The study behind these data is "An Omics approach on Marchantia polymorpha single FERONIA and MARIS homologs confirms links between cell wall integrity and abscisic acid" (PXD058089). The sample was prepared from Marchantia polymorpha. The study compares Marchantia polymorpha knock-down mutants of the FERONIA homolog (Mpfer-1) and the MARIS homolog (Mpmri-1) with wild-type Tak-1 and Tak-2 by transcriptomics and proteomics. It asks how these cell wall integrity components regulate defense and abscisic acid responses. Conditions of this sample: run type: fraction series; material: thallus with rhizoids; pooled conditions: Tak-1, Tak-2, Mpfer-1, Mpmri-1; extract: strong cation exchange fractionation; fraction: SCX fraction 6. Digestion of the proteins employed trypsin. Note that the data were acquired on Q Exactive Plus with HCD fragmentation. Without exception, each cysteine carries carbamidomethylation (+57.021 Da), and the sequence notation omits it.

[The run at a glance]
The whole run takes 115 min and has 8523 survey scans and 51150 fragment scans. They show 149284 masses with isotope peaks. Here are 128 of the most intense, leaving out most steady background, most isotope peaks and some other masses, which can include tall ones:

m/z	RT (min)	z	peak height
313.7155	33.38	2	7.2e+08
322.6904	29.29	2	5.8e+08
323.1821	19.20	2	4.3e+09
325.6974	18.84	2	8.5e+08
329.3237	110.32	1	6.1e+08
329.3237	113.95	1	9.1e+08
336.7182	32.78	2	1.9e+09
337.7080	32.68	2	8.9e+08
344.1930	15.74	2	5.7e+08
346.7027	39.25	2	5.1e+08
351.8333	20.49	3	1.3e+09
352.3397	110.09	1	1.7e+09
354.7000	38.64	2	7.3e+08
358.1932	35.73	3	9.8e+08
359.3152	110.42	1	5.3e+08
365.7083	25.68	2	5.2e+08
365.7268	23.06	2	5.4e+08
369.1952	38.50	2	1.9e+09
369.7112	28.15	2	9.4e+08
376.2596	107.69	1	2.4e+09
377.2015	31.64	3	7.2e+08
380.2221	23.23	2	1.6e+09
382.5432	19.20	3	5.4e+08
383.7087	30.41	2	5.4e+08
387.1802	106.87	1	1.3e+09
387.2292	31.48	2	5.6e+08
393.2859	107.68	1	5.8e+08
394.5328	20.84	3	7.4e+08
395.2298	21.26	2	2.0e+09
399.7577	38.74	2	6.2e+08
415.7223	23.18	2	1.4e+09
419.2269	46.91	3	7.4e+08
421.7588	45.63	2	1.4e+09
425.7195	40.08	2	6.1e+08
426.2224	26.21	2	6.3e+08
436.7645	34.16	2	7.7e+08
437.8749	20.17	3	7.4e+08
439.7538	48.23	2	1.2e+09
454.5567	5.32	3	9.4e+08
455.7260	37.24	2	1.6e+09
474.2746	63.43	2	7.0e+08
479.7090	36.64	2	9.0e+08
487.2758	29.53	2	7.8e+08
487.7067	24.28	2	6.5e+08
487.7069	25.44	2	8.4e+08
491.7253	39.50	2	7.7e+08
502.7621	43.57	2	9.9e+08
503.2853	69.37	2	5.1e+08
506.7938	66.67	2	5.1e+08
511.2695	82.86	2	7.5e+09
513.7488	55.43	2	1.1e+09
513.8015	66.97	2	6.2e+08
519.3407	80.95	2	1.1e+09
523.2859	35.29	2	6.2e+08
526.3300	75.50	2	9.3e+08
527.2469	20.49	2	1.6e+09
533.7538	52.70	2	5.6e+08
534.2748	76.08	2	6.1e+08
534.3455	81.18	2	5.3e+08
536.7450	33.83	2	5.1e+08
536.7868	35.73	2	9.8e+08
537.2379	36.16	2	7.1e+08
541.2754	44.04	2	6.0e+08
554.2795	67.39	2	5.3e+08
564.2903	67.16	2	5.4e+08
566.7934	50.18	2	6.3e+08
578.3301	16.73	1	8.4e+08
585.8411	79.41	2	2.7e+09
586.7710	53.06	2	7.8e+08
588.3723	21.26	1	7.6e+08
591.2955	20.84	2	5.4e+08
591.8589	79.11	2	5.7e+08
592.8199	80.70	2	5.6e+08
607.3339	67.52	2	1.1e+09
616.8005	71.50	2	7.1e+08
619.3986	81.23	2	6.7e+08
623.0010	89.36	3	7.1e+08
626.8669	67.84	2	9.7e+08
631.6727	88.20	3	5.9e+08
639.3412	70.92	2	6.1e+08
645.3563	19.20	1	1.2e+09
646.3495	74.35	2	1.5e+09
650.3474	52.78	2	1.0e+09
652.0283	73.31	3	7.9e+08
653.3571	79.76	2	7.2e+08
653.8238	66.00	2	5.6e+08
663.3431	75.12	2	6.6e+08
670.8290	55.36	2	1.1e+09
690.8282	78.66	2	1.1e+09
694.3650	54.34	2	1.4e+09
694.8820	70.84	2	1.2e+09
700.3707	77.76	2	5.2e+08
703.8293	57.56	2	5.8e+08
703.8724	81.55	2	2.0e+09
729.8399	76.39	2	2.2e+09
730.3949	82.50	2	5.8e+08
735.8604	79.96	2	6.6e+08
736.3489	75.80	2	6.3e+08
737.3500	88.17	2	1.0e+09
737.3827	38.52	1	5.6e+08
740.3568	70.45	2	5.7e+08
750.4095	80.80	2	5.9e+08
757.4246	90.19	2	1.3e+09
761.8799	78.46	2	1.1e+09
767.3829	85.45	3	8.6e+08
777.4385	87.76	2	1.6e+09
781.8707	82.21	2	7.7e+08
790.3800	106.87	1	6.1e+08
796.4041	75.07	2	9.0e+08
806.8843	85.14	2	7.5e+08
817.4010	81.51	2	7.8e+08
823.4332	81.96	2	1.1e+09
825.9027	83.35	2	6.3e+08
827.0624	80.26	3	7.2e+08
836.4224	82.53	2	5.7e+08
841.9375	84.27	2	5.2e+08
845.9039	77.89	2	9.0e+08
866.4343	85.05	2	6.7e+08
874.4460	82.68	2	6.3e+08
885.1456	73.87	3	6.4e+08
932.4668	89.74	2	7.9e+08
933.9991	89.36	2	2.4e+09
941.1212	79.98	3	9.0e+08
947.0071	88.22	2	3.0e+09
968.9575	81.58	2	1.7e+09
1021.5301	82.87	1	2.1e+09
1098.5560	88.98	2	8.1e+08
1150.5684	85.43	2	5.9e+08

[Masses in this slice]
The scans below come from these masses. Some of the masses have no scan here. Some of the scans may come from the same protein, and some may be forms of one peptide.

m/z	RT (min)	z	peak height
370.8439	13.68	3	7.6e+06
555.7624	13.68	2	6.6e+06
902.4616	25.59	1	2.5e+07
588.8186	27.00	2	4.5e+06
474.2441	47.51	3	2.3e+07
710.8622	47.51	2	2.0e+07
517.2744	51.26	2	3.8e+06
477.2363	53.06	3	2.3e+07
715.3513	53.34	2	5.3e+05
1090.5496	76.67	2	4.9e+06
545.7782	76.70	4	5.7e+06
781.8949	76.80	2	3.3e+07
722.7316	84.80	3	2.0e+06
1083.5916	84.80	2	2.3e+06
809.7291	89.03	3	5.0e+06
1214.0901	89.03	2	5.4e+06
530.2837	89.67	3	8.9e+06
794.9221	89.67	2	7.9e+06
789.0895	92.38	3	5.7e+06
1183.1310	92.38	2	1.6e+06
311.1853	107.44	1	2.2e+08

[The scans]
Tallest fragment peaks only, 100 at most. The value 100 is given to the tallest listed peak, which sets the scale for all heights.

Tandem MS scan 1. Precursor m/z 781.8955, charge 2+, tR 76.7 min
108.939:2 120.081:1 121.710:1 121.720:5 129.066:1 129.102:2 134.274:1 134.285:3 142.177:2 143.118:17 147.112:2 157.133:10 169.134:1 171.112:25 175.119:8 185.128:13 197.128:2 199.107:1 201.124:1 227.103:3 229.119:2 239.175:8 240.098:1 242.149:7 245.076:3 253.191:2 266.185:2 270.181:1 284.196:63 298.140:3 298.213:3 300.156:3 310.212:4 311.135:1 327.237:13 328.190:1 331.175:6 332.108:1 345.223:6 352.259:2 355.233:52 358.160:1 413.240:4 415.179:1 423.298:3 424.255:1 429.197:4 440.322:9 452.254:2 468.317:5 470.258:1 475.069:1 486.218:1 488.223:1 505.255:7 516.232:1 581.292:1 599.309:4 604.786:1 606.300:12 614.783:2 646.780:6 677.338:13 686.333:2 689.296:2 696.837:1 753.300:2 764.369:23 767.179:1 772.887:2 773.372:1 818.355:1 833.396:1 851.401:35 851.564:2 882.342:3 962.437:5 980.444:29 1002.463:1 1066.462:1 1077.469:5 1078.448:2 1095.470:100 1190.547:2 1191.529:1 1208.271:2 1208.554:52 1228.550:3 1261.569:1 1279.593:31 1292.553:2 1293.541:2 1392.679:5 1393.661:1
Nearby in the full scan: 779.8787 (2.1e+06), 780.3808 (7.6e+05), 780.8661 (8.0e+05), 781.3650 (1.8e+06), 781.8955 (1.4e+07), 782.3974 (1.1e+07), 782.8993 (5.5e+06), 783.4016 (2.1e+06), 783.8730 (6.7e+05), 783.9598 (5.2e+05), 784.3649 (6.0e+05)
Hits:
1. GILAIDESSATCGLR (99%)
Fragment assignments:
y1 175.12
y3 345.22
y4 505.26
y5 606.30
y6 677.34
y7 764.37
y8 851.40
y9 980.44
y10 1095.47
y11 1208.55
y11^2 604.79
y12 1279.59
y13 1392.68
y13^2 696.84
b2 171.11
b3 284.20
b4 355.23
b5 468.32
y4-NH3 488.22
y8-H2O 833.40
y9-H2O 962.44
y10-H2O 1077.47
y10-NH3 1078.45
y11-H2O 1190.55
y11-NH3 1191.53
y12-H2O 1261.57
b3-H2O 266.19
a2 143.12
a4 327.24
a5 440.32
parent-H2O^2 772.89
parent-NH3^2 773.37
internal LA-CO 157.13
internal LA 185.13
internal ID-CO 201.12
internal ID 229.12
internal DE 245.08
internal ILA 298.21
internal AID 300.16
internal DES 332.11
internal IDE 358.16
internal LAID 413.24
internal AIDE 429.20

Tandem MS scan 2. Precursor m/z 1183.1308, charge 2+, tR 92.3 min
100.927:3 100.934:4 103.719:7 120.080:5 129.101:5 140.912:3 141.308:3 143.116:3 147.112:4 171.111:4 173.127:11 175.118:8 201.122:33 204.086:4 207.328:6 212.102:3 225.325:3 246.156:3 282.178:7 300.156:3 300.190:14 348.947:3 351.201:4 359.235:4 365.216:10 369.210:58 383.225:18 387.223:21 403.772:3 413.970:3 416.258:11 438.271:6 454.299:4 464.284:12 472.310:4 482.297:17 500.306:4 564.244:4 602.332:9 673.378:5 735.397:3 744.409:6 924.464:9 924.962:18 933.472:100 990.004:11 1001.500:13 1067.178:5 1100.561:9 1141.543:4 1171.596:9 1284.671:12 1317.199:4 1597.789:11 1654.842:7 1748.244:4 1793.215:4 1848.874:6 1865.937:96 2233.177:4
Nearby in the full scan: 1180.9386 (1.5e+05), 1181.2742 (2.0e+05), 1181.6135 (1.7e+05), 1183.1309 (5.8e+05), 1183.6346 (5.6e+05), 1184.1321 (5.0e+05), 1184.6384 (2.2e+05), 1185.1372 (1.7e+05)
Hits:
1. TVVSIPNGPSELAVQEAAWGLAR (99%)
Fragment assignments:
y1 175.12
y2 246.16
y3 359.24
y4 416.26
y5 602.33
y6 673.38
y7 744.41
y9 1001.50
y10 1100.56
y11 1171.60
y16 1654.84
y18 1865.94
y18^2 933.47
y19^2 990.00
b2 201.12
b3 300.19
b4 387.22
b5 500.31
y18-H2O^2 924.46
y18-NH3^2 924.96
b3-H2O 282.18
b4-H2O 369.21
b5-H2O 482.30
a2 173.13
a5 472.31
internal AV-CO 143.12
internal AV 171.11
internal PN 212.10

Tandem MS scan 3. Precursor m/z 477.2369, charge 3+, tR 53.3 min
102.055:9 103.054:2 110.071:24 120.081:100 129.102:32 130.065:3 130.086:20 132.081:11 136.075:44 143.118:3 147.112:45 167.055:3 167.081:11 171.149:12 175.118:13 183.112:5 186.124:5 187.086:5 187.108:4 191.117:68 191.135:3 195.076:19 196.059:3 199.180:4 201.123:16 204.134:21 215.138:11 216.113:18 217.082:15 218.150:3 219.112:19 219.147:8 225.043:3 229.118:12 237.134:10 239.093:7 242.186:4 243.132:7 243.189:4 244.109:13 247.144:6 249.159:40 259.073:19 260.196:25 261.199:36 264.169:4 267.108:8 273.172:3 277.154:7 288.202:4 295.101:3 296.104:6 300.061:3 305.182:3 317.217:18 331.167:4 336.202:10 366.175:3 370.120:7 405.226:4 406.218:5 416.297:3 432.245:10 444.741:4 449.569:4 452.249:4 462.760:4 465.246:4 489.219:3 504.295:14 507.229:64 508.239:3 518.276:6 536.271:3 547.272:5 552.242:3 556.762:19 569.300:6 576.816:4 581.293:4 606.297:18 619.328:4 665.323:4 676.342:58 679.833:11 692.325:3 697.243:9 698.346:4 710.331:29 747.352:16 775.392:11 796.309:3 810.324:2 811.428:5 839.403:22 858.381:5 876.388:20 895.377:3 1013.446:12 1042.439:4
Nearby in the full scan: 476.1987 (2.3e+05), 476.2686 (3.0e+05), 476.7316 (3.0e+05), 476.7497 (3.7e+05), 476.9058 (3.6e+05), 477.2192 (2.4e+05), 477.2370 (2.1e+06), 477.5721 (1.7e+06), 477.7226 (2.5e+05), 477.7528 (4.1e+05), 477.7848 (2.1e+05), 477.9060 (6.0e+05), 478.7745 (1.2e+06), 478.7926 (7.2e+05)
Hits:
1. AFVVHEAEDDLGK (99%)
Fragment assignments:
y1 147.11
y2 204.13
y3 317.22
y4 432.25
y5 547.27
y7 747.35
y8 876.39
y9 1013.45
y9^2 507.23
y10^2 556.76
y11^2 606.30
y12^2 679.83
b2 219.11
y1-H2O 129.10
y1-NH3 130.09
y2-H2O 186.12
y2-NH3 187.11
y8-H2O 858.38
a2 191.12
internal VVH 336.20
internal VHE 366.18
internal VVHE 465.25
immonium E 102.06
immonium H 110.07
immonium F 120.08

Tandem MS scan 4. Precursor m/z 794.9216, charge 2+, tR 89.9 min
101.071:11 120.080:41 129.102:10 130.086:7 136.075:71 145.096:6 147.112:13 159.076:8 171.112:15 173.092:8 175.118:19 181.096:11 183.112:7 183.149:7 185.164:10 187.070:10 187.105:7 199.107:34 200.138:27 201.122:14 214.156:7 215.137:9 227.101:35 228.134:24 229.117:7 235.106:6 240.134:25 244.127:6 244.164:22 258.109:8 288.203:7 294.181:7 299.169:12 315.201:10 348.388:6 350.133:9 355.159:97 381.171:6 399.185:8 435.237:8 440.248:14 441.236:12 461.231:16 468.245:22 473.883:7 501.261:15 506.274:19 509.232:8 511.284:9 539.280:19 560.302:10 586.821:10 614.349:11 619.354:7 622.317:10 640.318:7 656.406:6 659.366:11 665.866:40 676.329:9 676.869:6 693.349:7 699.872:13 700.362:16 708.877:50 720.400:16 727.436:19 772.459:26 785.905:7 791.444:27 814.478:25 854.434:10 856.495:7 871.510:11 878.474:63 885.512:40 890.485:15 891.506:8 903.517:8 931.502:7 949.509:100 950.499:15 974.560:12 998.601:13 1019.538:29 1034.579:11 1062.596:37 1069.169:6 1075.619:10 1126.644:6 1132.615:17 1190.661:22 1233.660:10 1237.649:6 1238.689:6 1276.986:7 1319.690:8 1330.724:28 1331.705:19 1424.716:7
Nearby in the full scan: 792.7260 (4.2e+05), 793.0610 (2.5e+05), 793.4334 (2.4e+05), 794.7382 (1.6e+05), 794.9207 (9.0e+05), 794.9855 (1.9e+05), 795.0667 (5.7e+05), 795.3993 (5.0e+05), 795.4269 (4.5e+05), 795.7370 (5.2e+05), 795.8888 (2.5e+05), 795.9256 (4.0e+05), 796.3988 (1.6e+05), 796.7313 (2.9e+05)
Hits:
1. ATPEQIASATLAM(ox)LR (99%)
Fragment assignments:
y1 175.12
y2 288.20
y3 435.24
y4 506.27
y5 619.35
y6 720.40
y7 791.44
y8 878.47
y9 949.51
y10 1062.60
y11 1190.66
y12 1319.69
y13^2 708.88
b2 173.09
b4 399.19
b6 640.32
y6-CH4SO 656.41
y8-CH4SO 814.48
y9-CH4SO 885.51
y9-H2O 931.50
y10-CH4SO 998.60
y11-H2O^2 586.82
y13-H2O^2 699.87
y13-NH3^2 700.36
b4-H2O 381.17
b5-H2O 509.23
b6-H2O 622.32
b7-H2O 693.35
a2 145.10
parent-H2O^2 785.91
internal PEQ 355.16
internal PEQI 468.25
internal PEQIA 539.28
immonium Q 101.07

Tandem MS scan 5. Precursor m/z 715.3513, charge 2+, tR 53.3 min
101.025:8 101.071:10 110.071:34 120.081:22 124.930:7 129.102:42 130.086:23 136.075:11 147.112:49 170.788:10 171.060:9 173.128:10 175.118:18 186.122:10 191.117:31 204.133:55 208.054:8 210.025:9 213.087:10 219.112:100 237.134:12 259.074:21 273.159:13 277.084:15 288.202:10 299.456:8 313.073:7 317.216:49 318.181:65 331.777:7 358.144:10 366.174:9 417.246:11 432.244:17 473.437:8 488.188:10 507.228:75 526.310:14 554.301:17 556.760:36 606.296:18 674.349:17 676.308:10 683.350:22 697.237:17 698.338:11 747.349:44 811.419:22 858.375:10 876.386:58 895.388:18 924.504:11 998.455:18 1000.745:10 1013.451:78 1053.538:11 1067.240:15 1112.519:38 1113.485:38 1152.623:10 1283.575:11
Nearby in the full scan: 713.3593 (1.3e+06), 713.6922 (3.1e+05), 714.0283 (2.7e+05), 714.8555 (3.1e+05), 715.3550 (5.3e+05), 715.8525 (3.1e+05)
Same neutral mass as scan 3, in a different charge state and at about the same time. Recurring here: that scan's y3, y4, y7, y8, y9, y9^2, y10^2 and y11^2.
Hits:
1. AFVVHEAEDDLGK (99%)
Fragment assignments:
y1 147.11
y2 204.13
y3 317.22
y4 432.24
y6 676.31
y7 747.35
y8 876.39
y9 1013.45
y9^2 507.23
y10 1112.52
y10^2 556.76
y11^2 606.30
b2 219.11
b3 318.18
b4 417.25
b5 554.30
b6 683.35
b9 998.46
b10 1113.49
b12 1283.58
y1-H2O 129.10
y1-NH3 130.09
y2-H2O 186.12
y8-H2O 858.38
a2 191.12
a5 526.31
internal VH 237.13
internal VHE 366.17
immonium H 110.07
immonium F 120.08

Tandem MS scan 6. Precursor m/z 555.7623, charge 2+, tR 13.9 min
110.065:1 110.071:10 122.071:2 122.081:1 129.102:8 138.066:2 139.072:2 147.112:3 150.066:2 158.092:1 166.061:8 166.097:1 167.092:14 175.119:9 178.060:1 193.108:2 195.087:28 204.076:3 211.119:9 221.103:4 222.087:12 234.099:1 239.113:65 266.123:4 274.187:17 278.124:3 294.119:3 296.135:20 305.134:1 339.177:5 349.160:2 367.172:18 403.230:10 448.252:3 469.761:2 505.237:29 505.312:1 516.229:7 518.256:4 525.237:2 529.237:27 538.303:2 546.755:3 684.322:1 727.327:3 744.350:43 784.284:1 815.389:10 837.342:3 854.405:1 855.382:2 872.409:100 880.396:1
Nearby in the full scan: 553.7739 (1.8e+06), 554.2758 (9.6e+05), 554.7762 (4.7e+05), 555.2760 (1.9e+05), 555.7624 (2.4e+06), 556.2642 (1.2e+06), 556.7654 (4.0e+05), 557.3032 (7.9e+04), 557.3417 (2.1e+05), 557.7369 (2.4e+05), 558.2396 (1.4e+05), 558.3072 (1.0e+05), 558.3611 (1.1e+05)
Hits:
1. THGAPEDEVR (99%)
Fragment assignments:
y1 175.12
y2 274.19
y3 403.23
y4 518.26
y6 744.35
y7 815.39
y8 872.41
y9^2 505.24
b2 239.11
b3 296.14
b4 367.17
b8 837.34
y1-NH3 158.09
y6-NH3 727.33
y8-H2O 854.41
y8-NH3 855.38
b2-H2O 221.10
b3-H2O 278.12
b4-H2O 349.16
a2 211.12
a4 339.18
parent-H2O^2 546.76
internal HG-CO 167.09
internal HG 195.09
internal HGA 266.12
immonium H 110.07

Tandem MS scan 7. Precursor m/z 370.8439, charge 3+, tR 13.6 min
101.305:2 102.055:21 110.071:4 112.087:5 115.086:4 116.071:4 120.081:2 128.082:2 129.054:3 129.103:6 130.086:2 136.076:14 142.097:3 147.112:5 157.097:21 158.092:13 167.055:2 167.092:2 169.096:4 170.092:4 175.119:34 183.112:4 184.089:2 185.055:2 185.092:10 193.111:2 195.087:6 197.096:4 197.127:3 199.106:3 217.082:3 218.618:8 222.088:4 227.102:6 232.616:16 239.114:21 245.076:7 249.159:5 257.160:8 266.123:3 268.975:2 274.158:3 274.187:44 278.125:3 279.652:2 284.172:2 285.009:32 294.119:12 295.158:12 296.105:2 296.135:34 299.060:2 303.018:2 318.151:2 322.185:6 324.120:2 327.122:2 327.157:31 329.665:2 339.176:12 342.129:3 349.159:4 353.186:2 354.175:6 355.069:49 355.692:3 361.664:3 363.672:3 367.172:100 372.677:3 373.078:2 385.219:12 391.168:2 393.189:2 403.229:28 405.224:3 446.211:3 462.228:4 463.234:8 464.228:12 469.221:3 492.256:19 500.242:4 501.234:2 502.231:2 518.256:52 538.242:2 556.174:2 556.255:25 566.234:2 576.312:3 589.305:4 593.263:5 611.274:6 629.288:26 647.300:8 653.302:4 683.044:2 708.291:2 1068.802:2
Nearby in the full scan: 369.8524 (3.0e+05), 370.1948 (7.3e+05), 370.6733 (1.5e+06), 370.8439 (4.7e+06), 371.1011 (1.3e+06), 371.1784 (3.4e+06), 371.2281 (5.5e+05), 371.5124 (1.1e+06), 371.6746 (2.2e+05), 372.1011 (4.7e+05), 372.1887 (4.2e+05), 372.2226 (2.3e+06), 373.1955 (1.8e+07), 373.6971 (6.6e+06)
The same neutral mass as scan 6, in a different charge state and at about the same time. Shared peaks include that scan's b2, b3, b4, y1, y2, y3 and y4.
Hits:
1. THGAPEDEVR (99%)
Fragment assignments:
y1 175.12
y2 274.19
y3 403.23
y4 518.26
y5 647.30
y6^2 372.68
b2 239.11
b3 296.14
b4 367.17
b4^2 184.09
b5 464.23
b5^2 232.62
b6 593.26
b7 708.29
y1-NH3 158.09
y2-NH3 257.16
y3-H2O 385.22
y3-H2O^2 193.11
y4-H2O 500.24
y4-NH3 501.23
y5-H2O 629.29
y6-H2O^2 363.67
b3-H2O 278.13
b4-H2O 349.16
b5-H2O 446.21
a4 339.18
internal HG-CO 167.09
internal AP 169.10
internal HG 195.09
internal PE-CO 199.11
internal ED-CO 217.08
internal PE 227.10
internal ED 245.08
internal HGA 266.12
internal PED-H2O 324.12
internal PED 342.13
immonium E 102.06
immonium H 110.07
immonium R-NH3 112.09

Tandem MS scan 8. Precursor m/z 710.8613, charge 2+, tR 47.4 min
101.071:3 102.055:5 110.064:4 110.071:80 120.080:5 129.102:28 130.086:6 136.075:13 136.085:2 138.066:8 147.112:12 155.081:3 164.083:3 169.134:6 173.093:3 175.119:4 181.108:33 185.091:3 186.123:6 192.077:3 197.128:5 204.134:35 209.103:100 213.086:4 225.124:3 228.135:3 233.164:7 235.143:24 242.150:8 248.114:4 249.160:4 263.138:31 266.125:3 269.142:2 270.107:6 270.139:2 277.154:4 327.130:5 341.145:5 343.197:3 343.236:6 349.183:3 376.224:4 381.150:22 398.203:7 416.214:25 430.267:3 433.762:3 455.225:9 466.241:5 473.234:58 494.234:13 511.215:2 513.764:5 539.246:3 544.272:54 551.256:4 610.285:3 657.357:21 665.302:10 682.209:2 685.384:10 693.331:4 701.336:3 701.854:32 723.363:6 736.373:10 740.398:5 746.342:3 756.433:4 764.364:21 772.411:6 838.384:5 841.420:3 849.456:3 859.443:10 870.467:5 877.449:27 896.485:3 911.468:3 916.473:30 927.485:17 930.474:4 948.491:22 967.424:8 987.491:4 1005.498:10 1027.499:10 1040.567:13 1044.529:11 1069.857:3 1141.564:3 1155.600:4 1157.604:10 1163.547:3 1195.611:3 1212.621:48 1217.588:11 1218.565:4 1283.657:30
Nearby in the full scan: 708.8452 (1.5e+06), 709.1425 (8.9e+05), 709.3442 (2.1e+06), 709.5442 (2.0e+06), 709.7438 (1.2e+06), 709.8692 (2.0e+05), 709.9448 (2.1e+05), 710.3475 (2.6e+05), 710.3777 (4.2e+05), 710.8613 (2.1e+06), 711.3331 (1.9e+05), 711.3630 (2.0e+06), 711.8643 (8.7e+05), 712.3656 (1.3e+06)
Hits:
1. HAGDLGNVIAGPDGK (99%)
Fragment assignments:
y1 147.11
y2 204.13
y4 416.21
y5 473.23
y6 544.27
y7 657.36
y8 756.43
y9 870.47
y10 927.49
y11 1040.57
y12 1155.60
y13 1212.62
y14 1283.66
b2 209.10
b3 266.13
b4 381.15
b5 494.23
b6 551.26
b7 665.30
b8 764.36
b9 877.45
b10 948.49
b11 1005.50
b13 1217.59
y1-H2O 129.10
y1-NH3 130.09
y2-H2O 186.12
y4-H2O 398.20
y5-H2O 455.23
b3-H2O 248.11
b9-H2O 859.44
b10-H2O 930.47
b11-H2O 987.49
a2 181.11
a5 466.24
a8 736.37
a9 849.46
parent-H2O^2 701.85
internal GP 155.08
internal PD-CO 185.09
internal PD 213.09
internal IAG 242.15
internal GPD 270.11
internal GPDG 327.13
internal AGPD 341.15
immonium H 110.07
Probably co-isolated: TSSHESPIEPVEDSTSVSSR (3+, m/z 711.00): y1 175.12, y3 349.18, y7 723.36, y8 838.38, y11 1163.55

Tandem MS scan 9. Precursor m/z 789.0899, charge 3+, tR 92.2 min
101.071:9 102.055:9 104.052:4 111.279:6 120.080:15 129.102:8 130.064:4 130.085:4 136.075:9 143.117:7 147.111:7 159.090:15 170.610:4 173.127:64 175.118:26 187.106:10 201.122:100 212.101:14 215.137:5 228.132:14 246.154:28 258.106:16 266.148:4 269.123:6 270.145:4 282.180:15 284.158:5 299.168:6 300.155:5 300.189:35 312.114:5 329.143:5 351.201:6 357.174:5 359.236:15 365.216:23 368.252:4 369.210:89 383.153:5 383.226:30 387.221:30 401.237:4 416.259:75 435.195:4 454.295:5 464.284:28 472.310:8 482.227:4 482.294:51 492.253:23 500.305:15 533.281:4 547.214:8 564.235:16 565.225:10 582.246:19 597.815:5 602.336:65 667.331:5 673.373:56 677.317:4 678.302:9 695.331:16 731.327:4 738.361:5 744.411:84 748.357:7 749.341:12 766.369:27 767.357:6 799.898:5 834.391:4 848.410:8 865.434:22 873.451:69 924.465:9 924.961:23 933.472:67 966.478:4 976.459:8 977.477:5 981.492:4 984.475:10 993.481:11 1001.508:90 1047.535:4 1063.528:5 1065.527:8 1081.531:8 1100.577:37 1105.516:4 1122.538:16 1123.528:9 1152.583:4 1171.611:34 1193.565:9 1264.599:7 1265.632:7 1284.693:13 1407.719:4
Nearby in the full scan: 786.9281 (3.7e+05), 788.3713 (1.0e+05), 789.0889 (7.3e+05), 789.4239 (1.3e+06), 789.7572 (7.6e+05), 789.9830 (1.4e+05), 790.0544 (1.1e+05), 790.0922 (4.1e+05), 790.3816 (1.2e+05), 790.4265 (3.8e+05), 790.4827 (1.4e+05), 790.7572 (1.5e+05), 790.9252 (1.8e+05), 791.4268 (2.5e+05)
The same neutral mass as scan 2, at another charge and at about the same time. The peaks in common include that scan's y4, y5, y6, y7, y9, y10, y11 and y18^2.
Hits:
1. TVVSIPNGPSELAVQEAAWGLAR (99%)
Fragment assignments:
y1 175.12
y2 246.15
y3 359.24
y4 416.26
y5 602.34
y6 673.37
y7 744.41
y8 873.45
y9 1001.51
y10 1100.58
y11 1171.61
y12 1284.69
y18^2 933.47
b2 201.12
b3 300.19
b4 387.22
b5 500.31
y9-NH3 984.48
y9-H2O^2 492.25
y18-H2O^2 924.47
y18-NH3^2 924.96
y19-NH3^2 981.49
b3-H2O 282.18
b4-H2O 369.21
b5-H2O 482.29
b11-H2O 1063.53
a2 173.13
a5 472.31
internal VS 187.11
internal PN 212.10
internal VQ 228.13
internal QE 258.11
internal PNG 269.12
internal AVQ 299.17
internal QEA 329.14
internal VQE 357.17
internal PNGPSE 582.25
immonium Q 101.07
immonium E 102.06
immonium W 159.09

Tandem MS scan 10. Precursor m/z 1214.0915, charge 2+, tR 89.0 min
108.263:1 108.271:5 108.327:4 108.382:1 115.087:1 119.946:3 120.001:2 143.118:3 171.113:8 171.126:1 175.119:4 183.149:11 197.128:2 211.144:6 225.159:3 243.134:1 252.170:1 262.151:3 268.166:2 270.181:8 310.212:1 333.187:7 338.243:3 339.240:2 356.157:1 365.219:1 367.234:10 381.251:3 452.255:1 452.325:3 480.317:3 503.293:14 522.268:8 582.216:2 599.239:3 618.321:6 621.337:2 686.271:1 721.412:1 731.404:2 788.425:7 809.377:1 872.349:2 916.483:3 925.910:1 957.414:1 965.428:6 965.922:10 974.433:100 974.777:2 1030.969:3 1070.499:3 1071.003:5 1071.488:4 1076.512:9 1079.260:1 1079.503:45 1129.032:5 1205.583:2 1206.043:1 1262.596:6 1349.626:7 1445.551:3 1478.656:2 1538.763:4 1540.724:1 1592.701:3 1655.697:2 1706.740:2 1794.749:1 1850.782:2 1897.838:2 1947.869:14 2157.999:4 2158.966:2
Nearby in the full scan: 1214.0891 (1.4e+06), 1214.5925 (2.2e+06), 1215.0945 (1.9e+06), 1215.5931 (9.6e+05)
Hits:
1. GLVPLPGSNNESWCQGLDGLASR (99%)
Fragment assignments:
y1 175.12
y2 262.15
y3 333.19
y5 503.29
y6 618.32
y7 731.40
y8 788.43
y9 916.48
y10 1076.51
y11 1262.60
y12 1349.63
y13 1478.66
y14 1592.70
y15 1706.74
y17 1850.78
y17^2 925.91
y18 1947.87
y18^2 974.43
y19^2 1030.97
y20 2158.00
y20^2 1079.50
y21^2 1129.03
b2 171.11
b3 270.18
b4 367.23
b5 480.32
y18-H2O^2 965.43
y18-NH3^2 965.92
y20-H2O^2 1070.50
y20-NH3^2 1071.00
b3-H2O 252.17
a2 143.12
a4 339.24
a5 452.33
parent-NH3^2 1205.58
internal PL-CO 183.15
internal VP 197.13
internal PL 211.14
internal LPG 268.17
internal LVP 310.21
internal PGSN 356.16
internal PLPG 365.22
internal PGSNNE 599.24

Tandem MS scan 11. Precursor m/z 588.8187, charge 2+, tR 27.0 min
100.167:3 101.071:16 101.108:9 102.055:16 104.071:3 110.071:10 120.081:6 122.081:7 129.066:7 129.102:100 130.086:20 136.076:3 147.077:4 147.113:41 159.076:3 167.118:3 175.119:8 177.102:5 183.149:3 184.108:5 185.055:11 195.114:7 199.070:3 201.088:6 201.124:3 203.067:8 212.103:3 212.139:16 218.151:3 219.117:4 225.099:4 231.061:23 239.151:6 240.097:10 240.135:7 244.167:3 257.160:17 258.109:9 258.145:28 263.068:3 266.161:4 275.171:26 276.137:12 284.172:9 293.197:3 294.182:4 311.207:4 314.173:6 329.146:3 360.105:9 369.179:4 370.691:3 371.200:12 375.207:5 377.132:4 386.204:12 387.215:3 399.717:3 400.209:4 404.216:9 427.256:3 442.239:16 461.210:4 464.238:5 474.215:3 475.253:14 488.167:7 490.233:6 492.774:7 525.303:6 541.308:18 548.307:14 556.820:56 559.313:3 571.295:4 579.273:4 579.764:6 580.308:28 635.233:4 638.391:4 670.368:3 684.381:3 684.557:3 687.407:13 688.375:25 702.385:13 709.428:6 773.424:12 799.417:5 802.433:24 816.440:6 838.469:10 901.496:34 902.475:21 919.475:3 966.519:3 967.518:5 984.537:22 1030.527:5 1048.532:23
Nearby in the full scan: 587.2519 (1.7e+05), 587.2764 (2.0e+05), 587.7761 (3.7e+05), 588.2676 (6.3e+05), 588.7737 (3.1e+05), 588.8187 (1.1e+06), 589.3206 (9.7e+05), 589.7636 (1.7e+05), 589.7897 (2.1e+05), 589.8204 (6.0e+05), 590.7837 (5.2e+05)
Hits:
1. KM(ox)VDVLAEQK (99%)
Fragment assignments:
y1 147.11
y2 275.17
y3 404.22
y4 475.25
y6 687.41
y7 802.43
y8 901.50
y9 1048.53
b2 276.14
b3 375.21
b4 490.23
b6 702.39
b7 773.42
b7^2 387.22
b8 902.48
b9 1030.53
y1-H2O 129.10
y1-NH3 130.09
y2-H2O 257.16
y2-NH3 258.15
y3-H2O 386.20
y6-NH3 670.37
y9-CH4SO 984.54
b2-CH4SO 212.14
b3-CH4SO 311.21
b5-CH4SO 525.30
b5-H2O 571.30
b6-CH4SO 638.39
b6-H2O 684.38
b7-CH4SO 709.43
b8-CH4SO 838.47
a1 101.11
parent-CH4SO^2 556.82
parent-NH3^2 580.31
internal VDV 314.17
internal AEQ 329.15
internal VDVL 427.26
internal M(ox)VDV 461.21
immonium Q 101.07
immonium E 102.06
Probably co-isolated: DDEQFVASHK (2+, m/z 588.27): b2 231.06, y2 284.17, b3 360.11, y4 442.24, b4 488.17, y5 541.31, b5 635.23, y6 688.38, y7 816.44

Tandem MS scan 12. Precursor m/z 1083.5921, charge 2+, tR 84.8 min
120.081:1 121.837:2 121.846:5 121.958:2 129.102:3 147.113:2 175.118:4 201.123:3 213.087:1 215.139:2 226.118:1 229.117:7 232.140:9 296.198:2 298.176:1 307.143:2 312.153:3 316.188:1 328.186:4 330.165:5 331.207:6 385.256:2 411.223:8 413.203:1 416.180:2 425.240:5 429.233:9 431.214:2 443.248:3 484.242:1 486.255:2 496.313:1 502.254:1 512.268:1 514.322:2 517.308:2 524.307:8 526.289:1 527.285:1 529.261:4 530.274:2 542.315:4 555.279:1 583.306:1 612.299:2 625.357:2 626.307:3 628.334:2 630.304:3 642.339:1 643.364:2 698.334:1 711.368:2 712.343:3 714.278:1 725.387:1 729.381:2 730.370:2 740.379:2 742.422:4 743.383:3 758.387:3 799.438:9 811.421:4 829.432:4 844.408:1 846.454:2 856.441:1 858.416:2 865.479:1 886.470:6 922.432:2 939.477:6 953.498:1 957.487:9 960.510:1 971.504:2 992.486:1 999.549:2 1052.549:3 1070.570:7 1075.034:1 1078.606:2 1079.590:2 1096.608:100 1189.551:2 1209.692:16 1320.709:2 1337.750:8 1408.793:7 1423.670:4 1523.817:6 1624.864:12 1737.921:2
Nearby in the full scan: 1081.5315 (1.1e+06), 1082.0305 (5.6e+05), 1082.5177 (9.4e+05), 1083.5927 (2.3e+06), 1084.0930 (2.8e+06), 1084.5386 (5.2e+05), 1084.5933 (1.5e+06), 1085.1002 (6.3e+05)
Hits:
1. VEVTITDAQIPLSGPQSVVGR (99%)
Fragment assignments:
y1 175.12
y2 232.14
y3 331.21
y5 517.31
y7 742.42
y8 799.44
y9 886.47
y10 999.55
y11 1096.61
y12 1209.69
y13 1337.75
y14 1408.79
y15 1523.82
y16 1624.86
b2 229.12
b3 328.19
b4 429.23
b5 542.32
b6 643.36
b7 758.39
b8 829.43
b9 957.49
b10 1070.57
y6-NH3 628.33
y7-NH3 725.39
y11-H2O 1078.61
y11-NH3 1079.59
y13-NH3 1320.71
b4-H2O 411.22
b5-H2O 524.31
b6-H2O 625.36
b7-H2O 740.38
b8-H2O 811.42
b9-H2O 939.48
b10-H2O 1052.55
a2 201.12
a5 514.32
internal TI 215.14
internal PQ 226.12
internal PLS 298.18
internal EVT-H2O 312.15
internal TIT 316.19
internal EVT 330.17
internal TITD 431.21
internal EVTI 443.25

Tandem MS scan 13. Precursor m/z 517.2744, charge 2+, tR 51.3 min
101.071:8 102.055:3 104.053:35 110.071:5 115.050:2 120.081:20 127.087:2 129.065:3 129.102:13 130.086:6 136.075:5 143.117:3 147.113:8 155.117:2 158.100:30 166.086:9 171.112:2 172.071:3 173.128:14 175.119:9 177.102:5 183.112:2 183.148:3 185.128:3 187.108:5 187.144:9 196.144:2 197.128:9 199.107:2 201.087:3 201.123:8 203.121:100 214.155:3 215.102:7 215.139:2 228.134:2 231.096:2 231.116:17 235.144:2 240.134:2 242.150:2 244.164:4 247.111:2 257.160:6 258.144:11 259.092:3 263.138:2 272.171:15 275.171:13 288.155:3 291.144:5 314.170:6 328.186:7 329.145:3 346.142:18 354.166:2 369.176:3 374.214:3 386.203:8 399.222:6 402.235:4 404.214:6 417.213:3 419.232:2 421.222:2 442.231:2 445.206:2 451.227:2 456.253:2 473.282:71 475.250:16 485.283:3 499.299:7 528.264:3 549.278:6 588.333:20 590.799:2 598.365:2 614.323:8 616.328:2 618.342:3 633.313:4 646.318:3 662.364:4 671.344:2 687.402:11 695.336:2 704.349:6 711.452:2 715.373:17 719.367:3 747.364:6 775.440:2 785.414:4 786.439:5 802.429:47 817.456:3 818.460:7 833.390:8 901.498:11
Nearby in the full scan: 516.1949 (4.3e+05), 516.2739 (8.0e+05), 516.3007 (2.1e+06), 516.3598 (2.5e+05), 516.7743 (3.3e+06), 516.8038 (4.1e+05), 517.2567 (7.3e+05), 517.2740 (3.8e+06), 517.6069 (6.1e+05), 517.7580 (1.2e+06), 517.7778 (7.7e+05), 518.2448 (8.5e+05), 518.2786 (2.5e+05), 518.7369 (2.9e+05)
Hits:
1. MVDVLAEQK selected as M+1 (99%)
Fragment assignments:
y1 147.11
y2 275.17
y3 404.21
y4 475.25
y5 588.33
y6 687.40
y7 802.43
y8 901.50
b2 231.12
b3 346.14
b4 445.21
y1-H2O 129.10
y1-NH3 130.09
y2-H2O 257.16
y2-NH3 258.14
y3-H2O 386.20
a2 203.12
a4 417.21
internal LA 185.13
internal VD-CO 187.11
internal AE 201.09
internal VD 215.10
internal VDV 314.17
internal DVL 328.19
internal AEQ 329.15
internal DVLA 399.22
internal LAEQ 442.23
immonium Q 101.07
immonium E 102.06
immonium M 104.05

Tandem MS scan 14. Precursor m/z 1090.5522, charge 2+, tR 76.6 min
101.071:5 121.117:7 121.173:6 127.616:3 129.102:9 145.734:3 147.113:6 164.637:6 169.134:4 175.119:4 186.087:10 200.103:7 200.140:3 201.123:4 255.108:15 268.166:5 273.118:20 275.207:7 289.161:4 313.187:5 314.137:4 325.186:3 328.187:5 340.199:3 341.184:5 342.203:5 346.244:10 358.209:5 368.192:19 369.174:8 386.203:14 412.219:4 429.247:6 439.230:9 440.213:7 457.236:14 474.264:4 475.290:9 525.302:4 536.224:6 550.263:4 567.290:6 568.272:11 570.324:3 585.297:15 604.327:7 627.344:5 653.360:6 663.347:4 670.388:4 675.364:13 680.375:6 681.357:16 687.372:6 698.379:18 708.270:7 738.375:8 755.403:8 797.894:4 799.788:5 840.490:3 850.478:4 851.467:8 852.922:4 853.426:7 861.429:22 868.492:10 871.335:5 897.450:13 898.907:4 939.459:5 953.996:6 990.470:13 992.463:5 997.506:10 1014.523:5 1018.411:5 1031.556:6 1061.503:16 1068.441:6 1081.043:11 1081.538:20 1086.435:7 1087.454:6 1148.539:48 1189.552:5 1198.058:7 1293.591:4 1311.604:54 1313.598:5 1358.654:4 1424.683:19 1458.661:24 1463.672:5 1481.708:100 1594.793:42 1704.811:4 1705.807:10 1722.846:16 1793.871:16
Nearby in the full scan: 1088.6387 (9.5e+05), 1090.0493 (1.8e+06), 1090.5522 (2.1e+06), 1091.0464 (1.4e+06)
Hits:
1. ANSLAQLGLYSAEGEAEEAKK selected as M+1 (98%)
Fragment assignments:
y1 147.11
y2 275.21
y3 346.24
y4 475.29
y5 604.33
y6 675.36
y8 861.43
y9 990.47
y10 1061.50
y11 1148.54
y12 1311.60
y13 1424.68
y14 1481.71
y15 1594.79
y15^2 797.89
y16 1722.85
y17 1793.87
y17^2 897.45
y18^2 954.00
y19^2 997.51
b2 186.09
b3 273.12
b4 386.20
b5 457.24
b6 585.30
b7 698.38
b8 755.40
b9 868.49
b10 1031.56
b17 1704.81
y1-H2O 129.10
y12-H2O 1293.59
y16-NH3 1705.81
y16-H2O^2 852.92
y16-NH3^2 853.43
b3-H2O 255.11
b4-H2O 368.19
b4-NH3 369.17
b5-H2O 439.23
b5-NH3 440.21
b6-H2O 567.29
b6-NH3 568.27
b7-H2O 680.38
b7-NH3 681.36
b8-NH3 738.38
b9-H2O 850.48
b9-NH3 851.47
b10-NH3 1014.52
b14-NH3 1358.65
a4 358.21
a5 429.25
a7 670.39
a9 840.49
parent-H2O^2 1081.04
parent-NH3^2 1081.54
internal AQ 200.10
internal AK 200.14
internal SL 201.12
internal LAQ 313.19
immonium Q 101.07

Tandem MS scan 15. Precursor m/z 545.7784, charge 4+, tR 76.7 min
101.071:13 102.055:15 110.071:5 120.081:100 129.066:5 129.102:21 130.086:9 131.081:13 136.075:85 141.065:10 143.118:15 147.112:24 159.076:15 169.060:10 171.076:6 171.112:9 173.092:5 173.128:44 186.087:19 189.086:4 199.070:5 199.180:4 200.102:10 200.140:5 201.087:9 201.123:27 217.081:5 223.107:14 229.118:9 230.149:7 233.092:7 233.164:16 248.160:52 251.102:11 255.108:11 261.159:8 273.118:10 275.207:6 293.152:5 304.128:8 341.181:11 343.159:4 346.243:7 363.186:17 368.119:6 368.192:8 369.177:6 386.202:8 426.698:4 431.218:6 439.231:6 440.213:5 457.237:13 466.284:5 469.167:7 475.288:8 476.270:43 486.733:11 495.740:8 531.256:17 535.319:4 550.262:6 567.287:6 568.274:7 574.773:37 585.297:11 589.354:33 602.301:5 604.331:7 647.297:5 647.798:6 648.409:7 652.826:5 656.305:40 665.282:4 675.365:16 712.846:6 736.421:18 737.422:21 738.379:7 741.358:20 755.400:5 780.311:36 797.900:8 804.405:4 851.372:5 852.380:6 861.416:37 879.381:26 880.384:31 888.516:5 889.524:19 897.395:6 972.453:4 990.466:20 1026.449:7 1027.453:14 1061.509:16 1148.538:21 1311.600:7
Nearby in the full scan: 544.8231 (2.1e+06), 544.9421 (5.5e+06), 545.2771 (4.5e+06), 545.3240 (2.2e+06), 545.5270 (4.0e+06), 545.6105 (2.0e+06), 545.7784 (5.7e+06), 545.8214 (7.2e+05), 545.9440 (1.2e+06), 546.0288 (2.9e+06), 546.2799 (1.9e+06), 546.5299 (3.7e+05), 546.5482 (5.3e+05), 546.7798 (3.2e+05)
Hits:
1. ANSLAQLGLYSAEGEAEEAKK selected as M+1 (99%)
Fragment assignments:
y1 147.11
y2 275.21
y3 346.24
y4 475.29
y5 604.33
y6 675.37
y7 804.41
y8^2 431.22
y9 990.47
y9^2 495.74
y10 1061.51
y10^2 531.26
y11 1148.54
y11^2 574.77
y12 1311.60
y12^2 656.31
y13^2 712.85
y14^2 741.36
y15^2 797.90
b2 186.09
b3 273.12
b4 386.20
b5 457.24
b6 585.30
b8 755.40
y1-H2O 129.10
y1-NH3 130.09
y9-H2O 972.45
y9-H2O^2 486.73
y12-H2O^2 647.30
b2-NH3 169.06
b3-H2O 255.11
b4-H2O 368.19
b4-NH3 369.18
b5-H2O 439.23
b5-NH3 440.21
b6-H2O 567.29
b6-NH3 568.27
b8-NH3 738.38
internal SA-CO 131.08
internal SA-H2O 141.07
internal LG-CO 143.12
internal SA 159.08
internal LG 171.11
internal AE-CO 173.09
internal SL-CO 173.13
internal AQ 200.10
internal AK 200.14
internal AE 201.09
internal SL 201.12
internal YS-CO 223.11
internal YS-H2O 233.09
internal YS 251.10
immonium Q 101.07
immonium E 102.06
immonium Y 136.08
y12-H2O^2 13C 647.80

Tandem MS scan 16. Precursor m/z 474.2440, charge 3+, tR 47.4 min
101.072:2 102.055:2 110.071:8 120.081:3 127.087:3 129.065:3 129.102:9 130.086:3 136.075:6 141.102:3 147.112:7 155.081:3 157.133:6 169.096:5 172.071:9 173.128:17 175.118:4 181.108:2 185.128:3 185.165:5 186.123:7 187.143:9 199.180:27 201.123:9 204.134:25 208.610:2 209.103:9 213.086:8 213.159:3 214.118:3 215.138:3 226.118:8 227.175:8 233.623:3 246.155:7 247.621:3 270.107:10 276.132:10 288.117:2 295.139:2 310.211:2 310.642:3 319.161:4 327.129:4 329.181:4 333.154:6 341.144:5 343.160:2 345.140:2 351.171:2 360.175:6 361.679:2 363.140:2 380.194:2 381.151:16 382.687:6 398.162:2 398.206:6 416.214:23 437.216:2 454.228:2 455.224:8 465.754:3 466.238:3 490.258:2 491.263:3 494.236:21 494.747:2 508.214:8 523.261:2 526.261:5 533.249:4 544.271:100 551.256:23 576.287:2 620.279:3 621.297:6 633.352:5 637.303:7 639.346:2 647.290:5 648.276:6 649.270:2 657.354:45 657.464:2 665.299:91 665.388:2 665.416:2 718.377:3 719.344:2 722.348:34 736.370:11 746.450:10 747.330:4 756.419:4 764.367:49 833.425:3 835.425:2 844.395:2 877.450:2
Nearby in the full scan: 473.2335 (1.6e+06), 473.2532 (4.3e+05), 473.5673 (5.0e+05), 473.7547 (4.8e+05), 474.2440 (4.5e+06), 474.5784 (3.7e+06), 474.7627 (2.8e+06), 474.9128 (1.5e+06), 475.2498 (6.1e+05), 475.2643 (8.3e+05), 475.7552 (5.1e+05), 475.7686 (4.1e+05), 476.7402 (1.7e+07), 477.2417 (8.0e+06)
The same neutral mass as scan 8, at another charge and at about the same time. Recurring here: scan 8's b8, b9, y1, y2, y4, y6, y7 and y8.
Hits:
1. HAGDLGNVIAGPDGK (99%)
Fragment assignments:
y1 147.11
y2 204.13
y3 319.16
y4 416.21
y4^2 208.61
y6 544.27
y7 657.35
y7^2 329.18
y8 756.42
b2 209.10
b4 381.15
b5 494.24
b5^2 247.62
b6 551.26
b6^2 276.13
b7 665.30
b7^2 333.15
b8 764.37
b8^2 382.69
b9 877.45
y1-H2O 129.10
y1-NH3 130.09
y2-H2O 186.12
y4-H2O 398.21
y5-H2O 455.22
y6-H2O 526.26
y7-H2O 639.35
b4-H2O 363.14
b6-H2O 533.25
b7-H2O 647.29
b7-NH3 648.28
b10-NH3^2 466.24
b11-NH3^2 494.75
a2 181.11
a6 523.26
a7 637.30
a8 736.37
internal AG-CO 101.07
internal GP-CO 127.09
internal AG 129.07
internal GP 155.08
internal IA-CO 157.13
internal GN 172.07
internal IA 185.13
internal VI-CO 185.17
internal PD 213.09
internal VI 213.16
internal NV 214.12
internal AGP 226.12
internal GPD 270.11
internal GPDG 327.13
internal AGPD 341.14
internal GDLG 343.16
immonium H 110.07

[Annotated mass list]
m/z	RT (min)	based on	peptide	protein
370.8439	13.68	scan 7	THGAPEDEVR	Superoxide dismutase [Cu-Zn] (A0A176W6N8)
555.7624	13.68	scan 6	THGAPEDEVR	Superoxide dismutase [Cu-Zn] (A0A176W6N8)
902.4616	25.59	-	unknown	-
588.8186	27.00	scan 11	KM(ox)VDVLAEQK	Fructose-bisphosphate aldolase (A0A176VZC8)
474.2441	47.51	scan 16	HAGDLGNVIAGPDGK	Superoxide dismutase [Cu-Zn] (A0A176W6N8)
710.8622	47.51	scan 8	HAGDLGNVIAGPDGK	Superoxide dismutase [Cu-Zn] (A0A176W6N8)
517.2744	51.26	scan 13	MVDVLAEQK selected as M+1	Fructose-bisphosphate aldolase (A0A176VZC8)
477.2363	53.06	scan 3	AFVVHEAEDDLGK	Superoxide dismutase [Cu-Zn] (A0A176W6N8)
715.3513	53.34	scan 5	AFVVHEAEDDLGK	Superoxide dismutase [Cu-Zn] (A0A176W6N8)
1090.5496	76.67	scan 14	ANSLAQLGLYSAEGEAEEAKK selected as M+1	Fructose-bisphosphate aldolase (A0A176VZC8)
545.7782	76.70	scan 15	ANSLAQLGLYSAEGEAEEAKK selected as M+1	Fructose-bisphosphate aldolase (A0A176VZC8)
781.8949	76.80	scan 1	GILAIDESSATCGLR	Fructose-bisphosphate aldolase (A0A176VZC8)
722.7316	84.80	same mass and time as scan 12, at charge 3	VEVTITDAQIPLSGPQSVVGR	Superoxide dismutase [Cu-Zn] (A0A176W6N8)
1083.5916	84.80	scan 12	VEVTITDAQIPLSGPQSVVGR	Superoxide dismutase [Cu-Zn] (A0A176W6N8)
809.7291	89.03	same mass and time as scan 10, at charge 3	GLVPLPGSNNESWCQGLDGLASR	Fructose-bisphosphate aldolase (A0A176VZC8)
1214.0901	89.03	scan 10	GLVPLPGSNNESWCQGLDGLASR	Fructose-bisphosphate aldolase (A0A176VZC8)
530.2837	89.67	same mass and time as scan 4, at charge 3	ATPEQIASATLAM(ox)LR	Fructose-bisphosphate aldolase (A0A176VZC8)
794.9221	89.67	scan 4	ATPEQIASATLAM(ox)LR	Fructose-bisphosphate aldolase (A0A176VZC8)
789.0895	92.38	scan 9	TVVSIPNGPSELAVQEAAWGLAR	Fructose-bisphosphate aldolase (A0A176VZC8)
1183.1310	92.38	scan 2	TVVSIPNGPSELAVQEAAWGLAR	Fructose-bisphosphate aldolase (A0A176VZC8)
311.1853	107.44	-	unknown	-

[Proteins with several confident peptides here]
- Scans 1, 2, 4, 9, 10, 11, 13, 14 and 15: 7 peptides of Fructose-bisphosphate aldolase (AXG93_3457s1020, A0A176VZC8). These scans cover residues 66-80, 129-138, 148-170, 186-208, 279-293 and 367-387 of its 557 residues.
- Scans 3, 5, 6, 7, 8, 12 and 16: 4 peptides of Superoxide dismutase [Cu-Zn] (AXG93_1335s1460, A0A176W6N8). These scans cover residues 73-131 of its 177 residues.